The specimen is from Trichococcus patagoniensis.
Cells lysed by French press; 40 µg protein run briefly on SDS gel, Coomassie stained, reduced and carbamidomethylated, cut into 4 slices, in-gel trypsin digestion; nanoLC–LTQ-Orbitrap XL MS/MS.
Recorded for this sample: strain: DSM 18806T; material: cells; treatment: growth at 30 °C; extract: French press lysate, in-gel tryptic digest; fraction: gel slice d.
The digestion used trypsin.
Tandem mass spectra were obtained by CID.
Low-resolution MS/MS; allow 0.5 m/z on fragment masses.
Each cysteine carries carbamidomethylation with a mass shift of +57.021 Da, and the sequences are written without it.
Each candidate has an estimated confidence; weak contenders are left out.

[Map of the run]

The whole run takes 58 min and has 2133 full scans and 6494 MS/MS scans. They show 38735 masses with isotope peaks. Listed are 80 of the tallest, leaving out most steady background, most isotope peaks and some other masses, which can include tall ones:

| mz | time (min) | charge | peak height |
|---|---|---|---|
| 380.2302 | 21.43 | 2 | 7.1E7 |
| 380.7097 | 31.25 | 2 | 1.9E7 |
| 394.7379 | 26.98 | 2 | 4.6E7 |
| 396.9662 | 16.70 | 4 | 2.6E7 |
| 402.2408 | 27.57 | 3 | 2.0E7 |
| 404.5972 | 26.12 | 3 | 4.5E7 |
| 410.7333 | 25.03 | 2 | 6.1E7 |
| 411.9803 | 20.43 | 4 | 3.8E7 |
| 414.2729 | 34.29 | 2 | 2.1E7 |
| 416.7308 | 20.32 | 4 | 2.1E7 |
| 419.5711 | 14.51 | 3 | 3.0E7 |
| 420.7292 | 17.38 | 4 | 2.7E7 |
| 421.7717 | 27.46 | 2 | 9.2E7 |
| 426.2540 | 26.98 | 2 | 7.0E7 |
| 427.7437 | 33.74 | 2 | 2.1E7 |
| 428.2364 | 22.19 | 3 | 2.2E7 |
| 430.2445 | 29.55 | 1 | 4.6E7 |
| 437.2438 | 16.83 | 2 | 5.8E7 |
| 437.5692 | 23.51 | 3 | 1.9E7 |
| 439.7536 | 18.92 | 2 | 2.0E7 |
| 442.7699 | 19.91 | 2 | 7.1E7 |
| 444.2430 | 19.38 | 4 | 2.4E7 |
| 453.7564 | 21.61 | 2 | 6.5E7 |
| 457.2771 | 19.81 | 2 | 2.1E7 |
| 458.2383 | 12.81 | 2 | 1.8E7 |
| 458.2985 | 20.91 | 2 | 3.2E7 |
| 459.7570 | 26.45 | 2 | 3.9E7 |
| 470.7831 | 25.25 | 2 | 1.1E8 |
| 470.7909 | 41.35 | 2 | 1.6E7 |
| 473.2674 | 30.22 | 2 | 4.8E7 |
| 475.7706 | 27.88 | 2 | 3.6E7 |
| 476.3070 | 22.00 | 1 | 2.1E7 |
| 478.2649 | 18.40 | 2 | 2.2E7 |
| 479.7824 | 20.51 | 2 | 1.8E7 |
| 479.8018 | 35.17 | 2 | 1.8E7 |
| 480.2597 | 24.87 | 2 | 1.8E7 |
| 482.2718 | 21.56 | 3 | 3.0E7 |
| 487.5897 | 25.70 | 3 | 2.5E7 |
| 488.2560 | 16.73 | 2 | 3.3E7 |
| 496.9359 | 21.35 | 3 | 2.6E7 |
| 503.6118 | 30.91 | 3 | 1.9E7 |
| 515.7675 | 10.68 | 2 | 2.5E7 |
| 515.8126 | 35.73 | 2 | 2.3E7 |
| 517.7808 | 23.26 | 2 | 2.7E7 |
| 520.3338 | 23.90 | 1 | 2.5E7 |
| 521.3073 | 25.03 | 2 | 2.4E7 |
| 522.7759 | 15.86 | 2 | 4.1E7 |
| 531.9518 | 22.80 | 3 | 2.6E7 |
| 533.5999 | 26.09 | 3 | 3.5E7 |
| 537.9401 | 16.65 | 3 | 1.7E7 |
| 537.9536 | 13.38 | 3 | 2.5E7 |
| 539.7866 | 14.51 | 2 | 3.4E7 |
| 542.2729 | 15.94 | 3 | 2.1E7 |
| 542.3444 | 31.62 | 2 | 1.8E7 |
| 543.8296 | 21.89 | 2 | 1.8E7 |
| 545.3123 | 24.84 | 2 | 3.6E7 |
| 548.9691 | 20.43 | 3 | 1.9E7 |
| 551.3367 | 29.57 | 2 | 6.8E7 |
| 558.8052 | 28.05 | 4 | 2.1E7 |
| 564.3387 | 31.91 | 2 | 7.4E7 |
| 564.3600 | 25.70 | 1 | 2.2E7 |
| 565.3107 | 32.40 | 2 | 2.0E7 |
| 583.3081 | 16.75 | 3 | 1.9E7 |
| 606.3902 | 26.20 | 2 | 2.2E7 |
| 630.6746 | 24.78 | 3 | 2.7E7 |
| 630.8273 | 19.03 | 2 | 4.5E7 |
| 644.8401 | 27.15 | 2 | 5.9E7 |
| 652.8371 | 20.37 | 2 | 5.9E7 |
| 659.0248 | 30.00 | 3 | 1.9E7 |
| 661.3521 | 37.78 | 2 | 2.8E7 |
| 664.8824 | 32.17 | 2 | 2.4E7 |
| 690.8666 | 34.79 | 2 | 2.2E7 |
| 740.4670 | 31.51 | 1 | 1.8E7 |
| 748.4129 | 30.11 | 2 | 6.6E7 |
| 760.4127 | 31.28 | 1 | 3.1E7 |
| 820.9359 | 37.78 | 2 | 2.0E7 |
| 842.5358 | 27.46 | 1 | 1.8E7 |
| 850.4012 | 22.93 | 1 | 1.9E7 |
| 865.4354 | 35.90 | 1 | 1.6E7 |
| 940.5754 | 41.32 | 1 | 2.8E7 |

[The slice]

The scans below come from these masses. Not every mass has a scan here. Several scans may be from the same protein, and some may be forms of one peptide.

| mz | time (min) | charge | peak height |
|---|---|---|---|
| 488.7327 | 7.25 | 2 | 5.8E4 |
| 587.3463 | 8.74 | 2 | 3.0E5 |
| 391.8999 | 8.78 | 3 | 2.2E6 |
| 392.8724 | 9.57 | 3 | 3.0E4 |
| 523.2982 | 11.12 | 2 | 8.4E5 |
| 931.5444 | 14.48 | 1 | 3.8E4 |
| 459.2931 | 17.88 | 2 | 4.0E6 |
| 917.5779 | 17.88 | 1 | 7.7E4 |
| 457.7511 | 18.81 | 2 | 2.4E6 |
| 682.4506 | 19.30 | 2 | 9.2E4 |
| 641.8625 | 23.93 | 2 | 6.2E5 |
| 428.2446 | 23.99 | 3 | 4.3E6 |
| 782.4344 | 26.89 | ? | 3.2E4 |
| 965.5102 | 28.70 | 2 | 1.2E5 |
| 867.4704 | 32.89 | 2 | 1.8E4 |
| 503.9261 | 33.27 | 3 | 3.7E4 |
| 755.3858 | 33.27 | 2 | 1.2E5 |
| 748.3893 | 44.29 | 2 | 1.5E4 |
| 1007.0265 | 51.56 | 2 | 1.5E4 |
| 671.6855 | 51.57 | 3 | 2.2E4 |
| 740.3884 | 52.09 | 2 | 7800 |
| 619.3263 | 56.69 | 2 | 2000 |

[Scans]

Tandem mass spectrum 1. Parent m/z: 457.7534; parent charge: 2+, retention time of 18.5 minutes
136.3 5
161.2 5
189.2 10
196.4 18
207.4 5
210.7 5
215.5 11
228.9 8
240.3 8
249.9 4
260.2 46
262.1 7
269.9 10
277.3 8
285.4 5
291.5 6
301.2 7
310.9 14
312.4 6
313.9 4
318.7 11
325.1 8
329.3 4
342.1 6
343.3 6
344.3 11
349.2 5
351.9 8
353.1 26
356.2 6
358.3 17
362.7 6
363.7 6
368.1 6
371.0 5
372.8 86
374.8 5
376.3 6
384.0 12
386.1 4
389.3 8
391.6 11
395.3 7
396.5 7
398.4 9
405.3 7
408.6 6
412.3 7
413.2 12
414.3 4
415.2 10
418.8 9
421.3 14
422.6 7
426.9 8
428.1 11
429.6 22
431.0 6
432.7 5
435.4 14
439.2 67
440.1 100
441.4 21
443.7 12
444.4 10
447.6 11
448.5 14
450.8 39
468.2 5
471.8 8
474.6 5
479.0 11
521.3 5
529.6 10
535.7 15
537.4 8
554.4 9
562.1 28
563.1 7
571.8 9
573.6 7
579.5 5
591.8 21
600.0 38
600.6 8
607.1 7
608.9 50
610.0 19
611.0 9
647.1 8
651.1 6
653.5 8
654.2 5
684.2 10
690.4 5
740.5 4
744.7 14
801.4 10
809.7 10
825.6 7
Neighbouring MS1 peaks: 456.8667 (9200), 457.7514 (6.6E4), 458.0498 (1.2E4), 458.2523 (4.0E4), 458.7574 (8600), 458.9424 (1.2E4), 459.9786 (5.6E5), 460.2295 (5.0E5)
Peptide candidates: none found

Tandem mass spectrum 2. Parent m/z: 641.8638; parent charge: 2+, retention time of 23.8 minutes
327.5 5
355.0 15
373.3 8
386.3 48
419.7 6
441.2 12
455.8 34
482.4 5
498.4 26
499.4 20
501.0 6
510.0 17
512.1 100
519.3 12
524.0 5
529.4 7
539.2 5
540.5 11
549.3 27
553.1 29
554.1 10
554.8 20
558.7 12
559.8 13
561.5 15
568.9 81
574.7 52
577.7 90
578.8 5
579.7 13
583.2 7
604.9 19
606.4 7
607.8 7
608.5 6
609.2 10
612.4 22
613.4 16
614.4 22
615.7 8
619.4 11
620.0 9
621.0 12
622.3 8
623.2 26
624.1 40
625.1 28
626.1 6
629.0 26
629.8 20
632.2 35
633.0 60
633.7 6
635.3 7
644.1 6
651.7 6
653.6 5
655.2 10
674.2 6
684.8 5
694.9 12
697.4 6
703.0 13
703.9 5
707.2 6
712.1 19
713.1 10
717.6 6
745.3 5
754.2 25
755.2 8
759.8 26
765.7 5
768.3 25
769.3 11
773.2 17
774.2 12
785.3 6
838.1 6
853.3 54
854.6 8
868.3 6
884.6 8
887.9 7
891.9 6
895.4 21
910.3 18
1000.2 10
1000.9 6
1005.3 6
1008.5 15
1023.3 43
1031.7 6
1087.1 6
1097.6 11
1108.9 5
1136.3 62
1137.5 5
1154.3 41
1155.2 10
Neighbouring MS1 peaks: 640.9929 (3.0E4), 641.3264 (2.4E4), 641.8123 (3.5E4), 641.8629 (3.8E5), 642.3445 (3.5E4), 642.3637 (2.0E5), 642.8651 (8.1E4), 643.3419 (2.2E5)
Peptide candidates:
- KGPFVDEHLIK (99%)
Source protein: Small ribosomal subunit protein uS19 (rpsS, A0A2T5IP91)
Annotated peaks:
355.0 y_3-H2O
455.8 b_8++
512.1 b_9++ or b_5-NH3
549.3 y_9++
568.9 b_10++ or y_10-H2O++
577.7 y_10++
633.0 prec-H2O++
644.1 b_6
754.2 y_6
773.2 b_7
853.3 y_7
910.3 b_8
1005.3 b_9-H2O
1023.3 b_9
1136.3 b_10
1154.3 y_10
1155.2 y_10 isotope

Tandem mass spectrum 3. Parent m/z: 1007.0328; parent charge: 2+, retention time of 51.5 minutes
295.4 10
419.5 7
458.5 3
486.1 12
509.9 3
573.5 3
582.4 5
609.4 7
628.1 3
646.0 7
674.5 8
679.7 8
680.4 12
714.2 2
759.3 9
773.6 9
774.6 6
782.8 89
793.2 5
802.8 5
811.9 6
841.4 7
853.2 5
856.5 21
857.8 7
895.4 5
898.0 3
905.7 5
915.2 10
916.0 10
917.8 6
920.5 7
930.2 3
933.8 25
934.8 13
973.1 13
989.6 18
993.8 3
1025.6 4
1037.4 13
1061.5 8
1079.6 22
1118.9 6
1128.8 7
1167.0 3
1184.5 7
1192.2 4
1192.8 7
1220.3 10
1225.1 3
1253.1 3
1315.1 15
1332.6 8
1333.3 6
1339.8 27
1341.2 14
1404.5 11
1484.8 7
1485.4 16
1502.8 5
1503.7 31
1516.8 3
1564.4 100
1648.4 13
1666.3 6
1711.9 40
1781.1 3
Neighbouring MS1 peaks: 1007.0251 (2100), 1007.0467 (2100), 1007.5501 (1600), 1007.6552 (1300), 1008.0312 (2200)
Peptide candidates:
- STIFPQFIGQTIAVYDGR (99%)
Source protein: Small ribosomal subunit protein uS19 (rpsS, A0A2T5IP91)
Annotated peaks:
609.4 y_5
674.5 b_6
680.4 y_6
782.8 y_14++
856.5 y_15++
1061.5 y_10-H2O
1079.6 y_10
1220.3 b_11
1339.8 y_12
1404.5 b_13
1503.7 b_14
1564.4 y_14
1711.9 y_15

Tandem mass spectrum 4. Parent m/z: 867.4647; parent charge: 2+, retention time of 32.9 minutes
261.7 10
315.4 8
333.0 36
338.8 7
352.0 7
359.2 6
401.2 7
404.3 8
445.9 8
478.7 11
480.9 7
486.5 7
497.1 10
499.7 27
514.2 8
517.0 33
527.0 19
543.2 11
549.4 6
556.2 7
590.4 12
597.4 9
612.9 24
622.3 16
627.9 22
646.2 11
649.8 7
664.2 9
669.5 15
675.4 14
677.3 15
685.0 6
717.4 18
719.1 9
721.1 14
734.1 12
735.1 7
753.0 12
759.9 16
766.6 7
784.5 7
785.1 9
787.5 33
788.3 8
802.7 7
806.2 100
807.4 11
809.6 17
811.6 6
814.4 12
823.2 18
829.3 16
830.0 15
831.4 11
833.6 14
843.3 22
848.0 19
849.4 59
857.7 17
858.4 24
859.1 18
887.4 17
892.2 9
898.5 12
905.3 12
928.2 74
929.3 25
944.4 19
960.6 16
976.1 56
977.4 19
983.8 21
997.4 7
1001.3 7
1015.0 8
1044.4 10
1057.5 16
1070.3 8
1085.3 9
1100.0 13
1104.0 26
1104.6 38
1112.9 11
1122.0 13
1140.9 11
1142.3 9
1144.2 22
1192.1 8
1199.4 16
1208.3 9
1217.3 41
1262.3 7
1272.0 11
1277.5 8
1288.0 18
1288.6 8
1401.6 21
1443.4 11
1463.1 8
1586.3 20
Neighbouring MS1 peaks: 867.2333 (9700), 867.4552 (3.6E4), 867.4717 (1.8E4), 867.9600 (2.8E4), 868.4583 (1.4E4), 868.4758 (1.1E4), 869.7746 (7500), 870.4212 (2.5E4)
Peptide candidates:
- NFALAIKAVSEKDGEAA (99%)
Source protein: Large ribosomal subunit protein uL10 (rplJ, A0A2T5IJD6)
Annotated peaks:
261.7 b_2
333.0 b_3
445.9 b_4
517.0 b_5
612.9 b_6-NH3
719.1 y_7
787.5 b_15++
806.2 y_8
807.4 y_8 isotope
829.3 b_8
858.4 prec-H2O++
905.3 y_9
928.2 b_9
929.3 b_9 isotope
976.1 y_10
997.4 b_10-H2O
1104.6 y_11
1199.4 y_12-H2O
1217.3 y_12
1288.6 y_13
1401.6 y_14

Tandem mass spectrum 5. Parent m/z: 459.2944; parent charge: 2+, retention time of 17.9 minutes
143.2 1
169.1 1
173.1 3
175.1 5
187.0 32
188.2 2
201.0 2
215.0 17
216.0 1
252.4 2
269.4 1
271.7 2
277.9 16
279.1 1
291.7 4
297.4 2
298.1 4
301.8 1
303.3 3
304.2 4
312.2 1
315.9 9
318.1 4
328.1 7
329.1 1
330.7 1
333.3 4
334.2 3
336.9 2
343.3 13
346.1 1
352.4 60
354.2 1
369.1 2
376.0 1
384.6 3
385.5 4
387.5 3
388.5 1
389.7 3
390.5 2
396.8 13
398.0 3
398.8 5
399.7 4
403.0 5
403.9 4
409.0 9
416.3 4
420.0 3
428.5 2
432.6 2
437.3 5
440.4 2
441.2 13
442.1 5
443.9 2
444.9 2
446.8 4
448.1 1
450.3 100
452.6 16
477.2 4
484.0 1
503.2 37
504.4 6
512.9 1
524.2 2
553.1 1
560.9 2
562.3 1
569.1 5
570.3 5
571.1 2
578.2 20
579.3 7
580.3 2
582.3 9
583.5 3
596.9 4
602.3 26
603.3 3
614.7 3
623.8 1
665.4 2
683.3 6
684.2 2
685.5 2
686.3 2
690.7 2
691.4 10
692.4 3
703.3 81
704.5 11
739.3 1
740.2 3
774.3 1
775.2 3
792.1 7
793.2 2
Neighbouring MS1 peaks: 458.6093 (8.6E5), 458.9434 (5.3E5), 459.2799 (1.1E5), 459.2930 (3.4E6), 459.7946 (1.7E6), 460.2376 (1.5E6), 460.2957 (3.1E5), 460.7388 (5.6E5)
Peptide candidates:
- TLTVSIKR (99%)
Source protein: Small ribosomal subunit protein bS18 (rpsR, A0A2T5III7)
Annotated peaks:
175.1 y_1
187.0 a_2
215.0 b_2
298.1 b_3-H2O
303.3 y_2
315.9 b_3
343.3 y_6-H2O++
352.4 y_6++
409.0 y_7++
416.3 y_3
450.3 prec-H2O++
503.2 y_4
504.4 y_4 isotope
602.3 y_5
603.3 y_5 isotope
703.3 y_6
704.5 y_6 isotope

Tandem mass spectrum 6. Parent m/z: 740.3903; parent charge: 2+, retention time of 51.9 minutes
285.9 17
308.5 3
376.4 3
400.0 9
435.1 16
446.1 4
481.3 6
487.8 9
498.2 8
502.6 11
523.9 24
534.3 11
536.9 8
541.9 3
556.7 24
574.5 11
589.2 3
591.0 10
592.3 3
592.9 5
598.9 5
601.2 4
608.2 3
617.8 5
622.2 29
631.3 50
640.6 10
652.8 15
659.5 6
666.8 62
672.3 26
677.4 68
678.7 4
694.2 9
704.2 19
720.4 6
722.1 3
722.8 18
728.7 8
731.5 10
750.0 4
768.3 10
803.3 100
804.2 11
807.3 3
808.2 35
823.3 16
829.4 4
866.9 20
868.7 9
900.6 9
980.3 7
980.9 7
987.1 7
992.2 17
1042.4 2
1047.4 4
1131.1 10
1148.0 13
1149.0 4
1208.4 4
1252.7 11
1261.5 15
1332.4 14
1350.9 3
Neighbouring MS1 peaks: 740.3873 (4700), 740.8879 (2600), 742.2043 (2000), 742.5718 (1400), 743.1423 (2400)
Peptide candidates:
- SRIMALMPFTLAE (99%)
Source protein: Small ribosomal subunit protein bS18 (rpsR, A0A2T5III7)
Annotated peaks:
631.3 b_11++
666.8 b_12++
672.3 b_6
677.4 y_6
731.5 prec-H2O++
803.3 b_7
804.2 b_7 isotope
808.2 y_7
900.6 b_8
992.2 y_9
1047.4 b_9
1261.5 b_11
1332.4 b_12

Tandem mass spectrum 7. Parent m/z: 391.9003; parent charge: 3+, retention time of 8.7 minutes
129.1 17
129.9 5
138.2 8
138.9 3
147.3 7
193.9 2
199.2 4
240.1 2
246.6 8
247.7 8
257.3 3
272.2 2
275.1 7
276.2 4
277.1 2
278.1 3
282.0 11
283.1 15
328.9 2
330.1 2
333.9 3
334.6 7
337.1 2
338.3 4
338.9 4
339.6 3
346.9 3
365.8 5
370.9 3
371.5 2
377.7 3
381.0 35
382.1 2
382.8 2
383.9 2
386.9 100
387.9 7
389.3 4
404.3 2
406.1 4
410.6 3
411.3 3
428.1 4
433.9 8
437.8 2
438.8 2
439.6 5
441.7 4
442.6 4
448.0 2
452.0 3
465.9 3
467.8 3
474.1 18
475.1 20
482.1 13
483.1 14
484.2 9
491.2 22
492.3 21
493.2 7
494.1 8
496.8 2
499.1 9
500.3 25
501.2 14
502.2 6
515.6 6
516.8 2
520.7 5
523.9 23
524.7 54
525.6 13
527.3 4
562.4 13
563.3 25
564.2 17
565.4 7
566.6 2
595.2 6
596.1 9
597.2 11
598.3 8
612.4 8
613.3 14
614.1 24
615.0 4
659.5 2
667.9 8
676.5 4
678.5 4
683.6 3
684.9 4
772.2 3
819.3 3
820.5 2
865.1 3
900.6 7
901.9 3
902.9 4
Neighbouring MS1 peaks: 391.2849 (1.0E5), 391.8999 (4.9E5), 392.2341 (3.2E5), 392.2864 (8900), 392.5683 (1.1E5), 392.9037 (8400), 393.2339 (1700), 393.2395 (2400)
Peptide candidates:
- KVEAALASEKK (99%)
Source protein: Small ribosomal subunit protein uS19 (rpsS, A0A2T5IP91)
Annotated peaks:
129.1 y_1-H2O
275.1 y_2
282.0 y_5++
428.1 b_4
474.1 y_9++ or y_4-NH3
491.2 y_4
499.1 b_5
562.4 y_5
612.4 b_6

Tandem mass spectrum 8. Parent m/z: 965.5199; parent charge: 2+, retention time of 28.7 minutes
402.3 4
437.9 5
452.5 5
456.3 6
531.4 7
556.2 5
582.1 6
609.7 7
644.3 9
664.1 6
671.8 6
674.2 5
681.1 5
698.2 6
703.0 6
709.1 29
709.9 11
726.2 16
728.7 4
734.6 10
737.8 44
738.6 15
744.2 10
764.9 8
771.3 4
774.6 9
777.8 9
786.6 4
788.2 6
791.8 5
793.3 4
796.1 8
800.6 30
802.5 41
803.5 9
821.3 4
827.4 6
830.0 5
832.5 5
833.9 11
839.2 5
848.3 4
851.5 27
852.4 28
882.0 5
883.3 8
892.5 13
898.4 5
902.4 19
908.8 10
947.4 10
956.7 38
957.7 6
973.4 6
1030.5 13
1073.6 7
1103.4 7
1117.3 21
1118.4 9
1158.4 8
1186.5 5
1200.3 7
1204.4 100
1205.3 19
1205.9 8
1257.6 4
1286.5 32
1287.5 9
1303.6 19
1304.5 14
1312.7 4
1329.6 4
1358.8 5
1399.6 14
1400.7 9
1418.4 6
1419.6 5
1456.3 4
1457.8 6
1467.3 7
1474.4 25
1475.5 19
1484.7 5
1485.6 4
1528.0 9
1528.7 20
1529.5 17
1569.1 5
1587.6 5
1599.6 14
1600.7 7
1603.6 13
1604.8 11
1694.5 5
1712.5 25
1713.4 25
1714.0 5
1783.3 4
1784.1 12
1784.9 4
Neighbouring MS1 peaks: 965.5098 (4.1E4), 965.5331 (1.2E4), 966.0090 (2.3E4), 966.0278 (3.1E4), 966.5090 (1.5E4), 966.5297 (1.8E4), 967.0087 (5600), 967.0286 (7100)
Peptide candidates:
- GGIVEGNVSSKEEIEALAK (99%)
Source protein: Large ribosomal subunit protein uL10 (rplJ, A0A2T5IJD6)
Annotated peaks:
402.3 y_4
456.3 b_5
644.3 y_6
698.2 a_8
709.1 b_8-NH3 or y_13++
726.2 b_8
737.8 y_14++
764.9 b_15++
802.5 y_15++
883.3 b_10-NH3
892.5 b_18++
902.4 y_8
956.7 prec-H2O++
1030.5 y_9
1186.5 y_11-H2O
1204.4 y_11
1205.3 y_11 isotope
1286.5 b_13
1287.5 b_13 isotope
1303.6 y_12
1304.5 y_12 isotope
1399.6 b_14
1400.7 b_14 isotope
1528.7 b_15
1529.5 b_15 isotope
1599.6 b_16
1600.7 b_16 isotope
1603.6 y_15
1604.8 y_15 isotope

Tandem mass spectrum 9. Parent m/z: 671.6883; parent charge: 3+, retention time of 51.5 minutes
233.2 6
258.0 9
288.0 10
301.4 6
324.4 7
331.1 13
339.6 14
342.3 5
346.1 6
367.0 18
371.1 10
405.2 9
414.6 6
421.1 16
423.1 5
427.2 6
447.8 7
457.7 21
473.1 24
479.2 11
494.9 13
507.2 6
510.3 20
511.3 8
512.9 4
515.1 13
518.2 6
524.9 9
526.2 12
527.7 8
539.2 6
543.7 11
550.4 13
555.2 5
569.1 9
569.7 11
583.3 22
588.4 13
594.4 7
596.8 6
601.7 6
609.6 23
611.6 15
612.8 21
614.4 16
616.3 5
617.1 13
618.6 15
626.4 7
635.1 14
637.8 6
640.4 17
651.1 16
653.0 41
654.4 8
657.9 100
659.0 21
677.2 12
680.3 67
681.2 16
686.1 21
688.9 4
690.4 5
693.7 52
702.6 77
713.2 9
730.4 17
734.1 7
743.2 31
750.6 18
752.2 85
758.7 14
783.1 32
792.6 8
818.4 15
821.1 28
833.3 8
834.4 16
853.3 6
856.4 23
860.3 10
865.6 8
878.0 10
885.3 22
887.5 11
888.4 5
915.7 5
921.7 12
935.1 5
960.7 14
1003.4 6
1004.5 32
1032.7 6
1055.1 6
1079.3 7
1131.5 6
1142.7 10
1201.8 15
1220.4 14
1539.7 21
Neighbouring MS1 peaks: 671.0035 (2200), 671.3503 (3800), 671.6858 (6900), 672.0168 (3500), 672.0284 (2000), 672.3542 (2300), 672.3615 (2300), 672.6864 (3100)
Same neutral mass as scan 3, in a different charge state and at about the same time. The peaks in common include scan 3's y_6, y_14++ and y_15++.
Peptide candidates:
- STIFPQFIGQTIAVYDGR (90%)
Source protein: Small ribosomal subunit protein uS19 (rpsS, A0A2T5IP91)
Annotated peaks:
447.8 y_8++
510.3 y_4
511.3 y_4 isotope
596.8 y_11++
680.3 y_6
681.2 y_6 isotope
702.6 b_13++
752.2 b_14++
783.1 y_14++
834.4 b_15++
856.4 y_15++

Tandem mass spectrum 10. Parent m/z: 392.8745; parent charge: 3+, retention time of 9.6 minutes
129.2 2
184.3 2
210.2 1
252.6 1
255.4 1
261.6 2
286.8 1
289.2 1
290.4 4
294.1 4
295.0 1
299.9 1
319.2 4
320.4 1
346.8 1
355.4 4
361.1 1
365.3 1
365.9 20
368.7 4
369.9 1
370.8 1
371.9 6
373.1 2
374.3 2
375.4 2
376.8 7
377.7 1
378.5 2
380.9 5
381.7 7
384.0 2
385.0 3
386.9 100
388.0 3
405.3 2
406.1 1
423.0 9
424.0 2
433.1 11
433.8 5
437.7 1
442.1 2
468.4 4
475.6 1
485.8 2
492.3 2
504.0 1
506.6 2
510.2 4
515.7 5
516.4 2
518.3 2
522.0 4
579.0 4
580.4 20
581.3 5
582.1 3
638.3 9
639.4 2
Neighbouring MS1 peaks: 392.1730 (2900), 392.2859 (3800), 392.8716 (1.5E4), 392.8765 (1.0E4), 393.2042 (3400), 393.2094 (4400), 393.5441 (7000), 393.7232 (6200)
Peptide candidates:
- QLREAGVEM(ox)K (99%)
Source protein: Large ribosomal subunit protein uL10 (rplJ, A0A2T5IJD6)
Annotated peaks:
294.1 y_2
386.9 prec-H2O+++
423.0 y_3
424.0 y_3 isotope
433.1 b_8-H2O++
468.4 y_8++
522.0 y_4
579.0 y_5

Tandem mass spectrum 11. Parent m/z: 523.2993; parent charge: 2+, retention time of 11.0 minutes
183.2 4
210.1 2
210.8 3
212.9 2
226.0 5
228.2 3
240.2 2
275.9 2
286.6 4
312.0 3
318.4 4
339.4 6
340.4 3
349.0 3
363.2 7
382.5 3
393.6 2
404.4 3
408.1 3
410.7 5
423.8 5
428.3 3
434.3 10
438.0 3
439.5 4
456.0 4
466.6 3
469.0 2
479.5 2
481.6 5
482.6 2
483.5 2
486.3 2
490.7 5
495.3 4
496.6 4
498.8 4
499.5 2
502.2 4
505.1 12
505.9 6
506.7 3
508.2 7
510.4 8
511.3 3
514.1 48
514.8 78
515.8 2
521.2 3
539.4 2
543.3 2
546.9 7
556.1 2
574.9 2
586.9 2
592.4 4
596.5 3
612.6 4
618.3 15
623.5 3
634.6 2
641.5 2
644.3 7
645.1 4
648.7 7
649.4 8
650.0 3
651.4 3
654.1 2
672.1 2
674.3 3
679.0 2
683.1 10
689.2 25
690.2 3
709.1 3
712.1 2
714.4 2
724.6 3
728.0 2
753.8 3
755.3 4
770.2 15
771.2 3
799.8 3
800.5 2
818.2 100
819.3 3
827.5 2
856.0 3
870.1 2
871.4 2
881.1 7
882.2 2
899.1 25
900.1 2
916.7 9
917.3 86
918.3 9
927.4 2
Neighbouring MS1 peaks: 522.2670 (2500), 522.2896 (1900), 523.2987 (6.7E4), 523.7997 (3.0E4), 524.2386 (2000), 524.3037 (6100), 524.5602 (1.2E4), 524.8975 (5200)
Peptide candidates:
- KVEAALASEK (99%)
Source protein: Small ribosomal subunit protein uS19 (rpsS, A0A2T5IP91)
Annotated peaks:
210.1 b_2-H2O
275.9 y_2
434.3 y_4
514.1 prec-H2O++
618.3 y_6
683.1 b_7
689.2 y_7
690.2 y_7 isotope
770.2 b_8
771.2 b_8 isotope
818.2 y_8
819.3 y_8 isotope
899.1 b_9
900.1 b_9 isotope
917.3 y_9
918.3 y_9 isotope

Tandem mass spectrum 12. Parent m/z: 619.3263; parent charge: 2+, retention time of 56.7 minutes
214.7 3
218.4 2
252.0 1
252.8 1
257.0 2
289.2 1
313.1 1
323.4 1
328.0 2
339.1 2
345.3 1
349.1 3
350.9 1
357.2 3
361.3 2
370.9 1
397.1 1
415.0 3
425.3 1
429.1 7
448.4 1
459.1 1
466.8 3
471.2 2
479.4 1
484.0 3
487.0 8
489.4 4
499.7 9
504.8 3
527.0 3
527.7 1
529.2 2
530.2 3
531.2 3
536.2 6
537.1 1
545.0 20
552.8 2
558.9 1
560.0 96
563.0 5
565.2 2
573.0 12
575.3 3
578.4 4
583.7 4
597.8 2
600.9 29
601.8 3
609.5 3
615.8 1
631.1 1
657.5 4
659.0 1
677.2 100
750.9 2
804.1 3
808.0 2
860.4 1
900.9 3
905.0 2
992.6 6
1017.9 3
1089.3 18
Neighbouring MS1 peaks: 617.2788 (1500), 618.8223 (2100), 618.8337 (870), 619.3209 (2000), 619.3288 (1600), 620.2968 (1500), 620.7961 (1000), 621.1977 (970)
Peptide candidates:
- IMALMPFTLAE picked at isotope +1 (99%)
Source protein: Small ribosomal subunit protein bS18 (rpsR, A0A2T5III7)
Annotated peaks:
415.0 y_4-H2O
429.1 b_4
560.0 b_5
677.2 y_6
804.1 b_7
992.6 y_9
1089.3 b_10

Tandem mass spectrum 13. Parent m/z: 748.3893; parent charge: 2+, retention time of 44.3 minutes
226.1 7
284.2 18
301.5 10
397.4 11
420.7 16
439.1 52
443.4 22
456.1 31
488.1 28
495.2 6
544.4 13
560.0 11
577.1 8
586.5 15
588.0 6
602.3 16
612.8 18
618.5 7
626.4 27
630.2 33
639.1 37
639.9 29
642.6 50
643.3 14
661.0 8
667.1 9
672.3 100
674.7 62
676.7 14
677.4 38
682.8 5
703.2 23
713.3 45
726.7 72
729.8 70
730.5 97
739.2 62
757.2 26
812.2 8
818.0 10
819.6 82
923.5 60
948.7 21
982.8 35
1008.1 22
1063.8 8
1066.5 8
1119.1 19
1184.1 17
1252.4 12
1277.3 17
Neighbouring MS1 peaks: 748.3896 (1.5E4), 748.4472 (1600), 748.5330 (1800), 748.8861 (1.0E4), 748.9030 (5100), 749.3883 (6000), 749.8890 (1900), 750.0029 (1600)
Compared with scan 6, the neutral mass is about 16.00 Da heavier. Shared peaks include scan 6's b_6 and y_6. Moved by the same mass, divided by the ion's charge: scan 6's b_7 to 819.6, b_11++ to 639.1, b_12++ to 674.7.
Peptide candidates:
- SRIMALM(ox)PFTLAE (99%)
Source protein: Small ribosomal subunit protein bS18 (rpsR, A0A2T5III7)
Annotated peaks:
226.1 b_2-H2O
488.1 b_4
639.1 b_11++
672.3 b_6
674.7 b_12++
677.4 y_6
739.2 prec-H2O++
819.6 b_7
1252.4 y_11

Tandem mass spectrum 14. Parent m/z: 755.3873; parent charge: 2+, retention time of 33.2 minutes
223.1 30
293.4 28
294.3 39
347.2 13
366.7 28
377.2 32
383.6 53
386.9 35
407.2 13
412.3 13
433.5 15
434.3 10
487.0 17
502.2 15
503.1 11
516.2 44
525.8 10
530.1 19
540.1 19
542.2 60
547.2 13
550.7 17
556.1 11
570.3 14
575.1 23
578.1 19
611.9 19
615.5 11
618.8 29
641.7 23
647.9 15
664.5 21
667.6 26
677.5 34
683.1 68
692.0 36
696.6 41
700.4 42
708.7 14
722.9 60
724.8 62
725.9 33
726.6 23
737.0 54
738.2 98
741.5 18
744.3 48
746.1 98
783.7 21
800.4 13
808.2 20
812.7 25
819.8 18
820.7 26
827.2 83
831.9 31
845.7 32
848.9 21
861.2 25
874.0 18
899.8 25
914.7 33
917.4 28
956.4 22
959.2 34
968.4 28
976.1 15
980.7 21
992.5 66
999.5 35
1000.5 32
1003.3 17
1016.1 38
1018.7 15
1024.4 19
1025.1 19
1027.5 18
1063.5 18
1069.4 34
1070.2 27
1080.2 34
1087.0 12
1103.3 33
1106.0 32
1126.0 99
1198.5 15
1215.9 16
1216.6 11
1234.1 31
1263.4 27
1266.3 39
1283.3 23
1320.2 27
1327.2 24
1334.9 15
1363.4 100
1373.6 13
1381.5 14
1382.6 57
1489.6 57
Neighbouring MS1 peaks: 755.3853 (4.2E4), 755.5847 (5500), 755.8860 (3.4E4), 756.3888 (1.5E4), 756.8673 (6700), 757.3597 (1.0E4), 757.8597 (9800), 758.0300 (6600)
Peptide candidates:
- AAVAAGLEGM(ox)ESIFK (90%)
Source protein: Large ribosomal subunit protein uL10 (rplJ, A0A2T5IJD6)
Annotated peaks:
407.2 y_3
683.1 b_8
746.1 prec-H2O++
827.2 y_7
956.4 y_8
1016.1 b_11
1069.4 y_9
1070.2 y_9 isotope
1103.3 b_12
1198.5 b_13-H2O
1363.4 b_14

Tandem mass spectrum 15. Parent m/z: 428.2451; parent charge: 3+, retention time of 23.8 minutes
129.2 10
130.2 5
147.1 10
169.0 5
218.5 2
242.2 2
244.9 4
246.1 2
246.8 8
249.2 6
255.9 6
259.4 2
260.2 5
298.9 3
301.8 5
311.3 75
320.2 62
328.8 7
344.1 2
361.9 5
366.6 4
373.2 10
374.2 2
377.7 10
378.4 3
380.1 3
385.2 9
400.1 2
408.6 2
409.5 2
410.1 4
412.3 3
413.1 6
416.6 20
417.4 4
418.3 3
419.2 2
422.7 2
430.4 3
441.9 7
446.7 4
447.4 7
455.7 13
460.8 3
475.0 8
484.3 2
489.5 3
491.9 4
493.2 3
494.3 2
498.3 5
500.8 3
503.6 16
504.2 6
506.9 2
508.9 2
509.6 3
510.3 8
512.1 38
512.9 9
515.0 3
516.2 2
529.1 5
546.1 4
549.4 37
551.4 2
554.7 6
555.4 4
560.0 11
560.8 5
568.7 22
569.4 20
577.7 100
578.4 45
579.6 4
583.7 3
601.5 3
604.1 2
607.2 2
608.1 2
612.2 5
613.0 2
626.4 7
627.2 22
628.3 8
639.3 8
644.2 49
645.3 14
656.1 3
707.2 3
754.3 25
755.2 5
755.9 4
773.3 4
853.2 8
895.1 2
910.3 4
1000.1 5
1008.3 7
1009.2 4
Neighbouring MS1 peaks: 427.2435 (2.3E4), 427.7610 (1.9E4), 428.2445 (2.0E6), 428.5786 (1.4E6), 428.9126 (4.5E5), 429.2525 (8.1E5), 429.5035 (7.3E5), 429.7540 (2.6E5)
Same neutral mass as scan 2, at another charge and at about the same time. Shared peaks include scan 2's b_6, b_7, b_8, b_8++, y_6, y_9++ and y_10++.
Peptide candidates:
- KGPFVDEHLIK (99%)
Source protein: Small ribosomal subunit protein uS19 (rpsS, A0A2T5IP91)
Annotated peaks:
147.1 y_1
169.0 b_2-NH3
311.3 y_5-H2O++
320.2 y_5++
373.2 y_3
374.2 y_3 isotope
377.7 y_6++
413.1 b_4-NH3
455.7 b_8++
493.2 y_4-NH3
503.6 b_9-H2O++ or b_9-NH3++
510.3 y_4
512.1 b_9++
549.4 y_9++
560.0 b_10-H2O++ or b_10-NH3++
568.7 b_10++ or y_10-H2O++
577.7 y_10++
627.2 b_6-NH3
628.3 b_6-NH3 isotope
639.3 y_5
644.2 b_6
645.3 b_6 isotope
754.3 y_6
755.2 y_6 isotope
773.3 b_7
910.3 b_8

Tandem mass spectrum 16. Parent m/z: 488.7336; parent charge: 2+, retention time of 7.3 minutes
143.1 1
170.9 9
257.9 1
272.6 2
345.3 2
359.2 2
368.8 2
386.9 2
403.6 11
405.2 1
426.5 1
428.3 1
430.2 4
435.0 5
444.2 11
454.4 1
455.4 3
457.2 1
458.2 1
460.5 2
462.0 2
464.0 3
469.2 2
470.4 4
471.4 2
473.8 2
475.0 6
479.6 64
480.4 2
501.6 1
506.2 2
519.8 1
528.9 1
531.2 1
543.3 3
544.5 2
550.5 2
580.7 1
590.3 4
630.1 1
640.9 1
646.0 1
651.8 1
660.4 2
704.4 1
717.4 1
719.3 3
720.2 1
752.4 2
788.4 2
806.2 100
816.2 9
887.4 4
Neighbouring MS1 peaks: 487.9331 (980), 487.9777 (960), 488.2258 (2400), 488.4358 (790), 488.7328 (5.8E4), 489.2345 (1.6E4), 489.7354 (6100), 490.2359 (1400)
Compared with scan 4, this peptide measures about 757.46 Da lighter. The peaks in common include that scan's y_7 and y_8. Shifted by that mass: that scan's b_9 to 170.9 (b_2 here).
Peptide candidates:
- AVSEKDGEAA (99%)
Source protein: Large ribosomal subunit protein uL10 (rplJ, A0A2T5IJD6)
Annotated peaks:
170.9 b_2
359.2 a_4
386.9 b_4
403.6 y_8++
479.6 prec-H2O++
590.3 y_6
719.3 y_7
720.2 y_7 isotope
806.2 y_8
816.2 b_8

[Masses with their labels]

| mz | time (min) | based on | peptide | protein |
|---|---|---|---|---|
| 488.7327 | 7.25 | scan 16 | AVSEKDGEAA | rplJ |
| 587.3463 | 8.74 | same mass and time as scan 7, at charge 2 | KVEAALASEKK | rpsS |
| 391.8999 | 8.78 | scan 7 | KVEAALASEKK | rpsS |
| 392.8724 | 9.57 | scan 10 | QLREAGVEM(ox)K | rplJ |
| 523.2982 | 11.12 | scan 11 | KVEAALASEK | rpsS |
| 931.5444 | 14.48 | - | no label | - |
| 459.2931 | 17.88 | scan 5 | TLTVSIKR | rpsR |
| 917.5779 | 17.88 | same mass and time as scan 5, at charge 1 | TLTVSIKR | rpsR |
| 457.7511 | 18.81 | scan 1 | no label | - |
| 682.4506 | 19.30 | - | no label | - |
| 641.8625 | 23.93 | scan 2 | KGPFVDEHLIK | rpsS |
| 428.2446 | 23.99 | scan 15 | KGPFVDEHLIK | rpsS |
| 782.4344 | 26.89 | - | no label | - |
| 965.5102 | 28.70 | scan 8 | GGIVEGNVSSKEEIEALAK | rplJ |
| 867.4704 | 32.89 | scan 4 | NFALAIKAVSEKDGEAA | rplJ |
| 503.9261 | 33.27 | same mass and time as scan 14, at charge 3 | AAVAAGLEGM(ox)ESIFK | rplJ |
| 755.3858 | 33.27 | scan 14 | AAVAAGLEGM(ox)ESIFK | rplJ |
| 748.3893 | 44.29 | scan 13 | SRIMALM(ox)PFTLAE | rpsR |
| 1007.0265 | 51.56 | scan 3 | STIFPQFIGQTIAVYDGR | rpsS |
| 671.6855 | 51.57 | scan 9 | STIFPQFIGQTIAVYDGR | rpsS |
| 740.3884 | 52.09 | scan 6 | SRIMALMPFTLAE | rpsR |
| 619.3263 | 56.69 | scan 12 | IMALMPFTLAE picked at isotope +1 | rpsR |

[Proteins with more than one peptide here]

- Scans 2, 3, 7, 9, 11 and 15: 4 peptides of Small ribosomal subunit protein uS19 (rpsS, A0A2T5IP91). These scans cover residues 7-28 and 38-55 of its 93 residues.
- Scans 4, 8, 10, 14 and 16: 5 peptides of Large ribosomal subunit protein uL10 (rplJ, A0A2T5IJD6). These scans cover residues 45-54, 64-78, 111-129 and 150-166 of its 166 residues.
- Scans 5, 6, 12 and 13: 3 peptides of Small ribosomal subunit protein bS18 (rpsR, A0A2T5III7). These scans cover residues 60-80 of its 80 residues.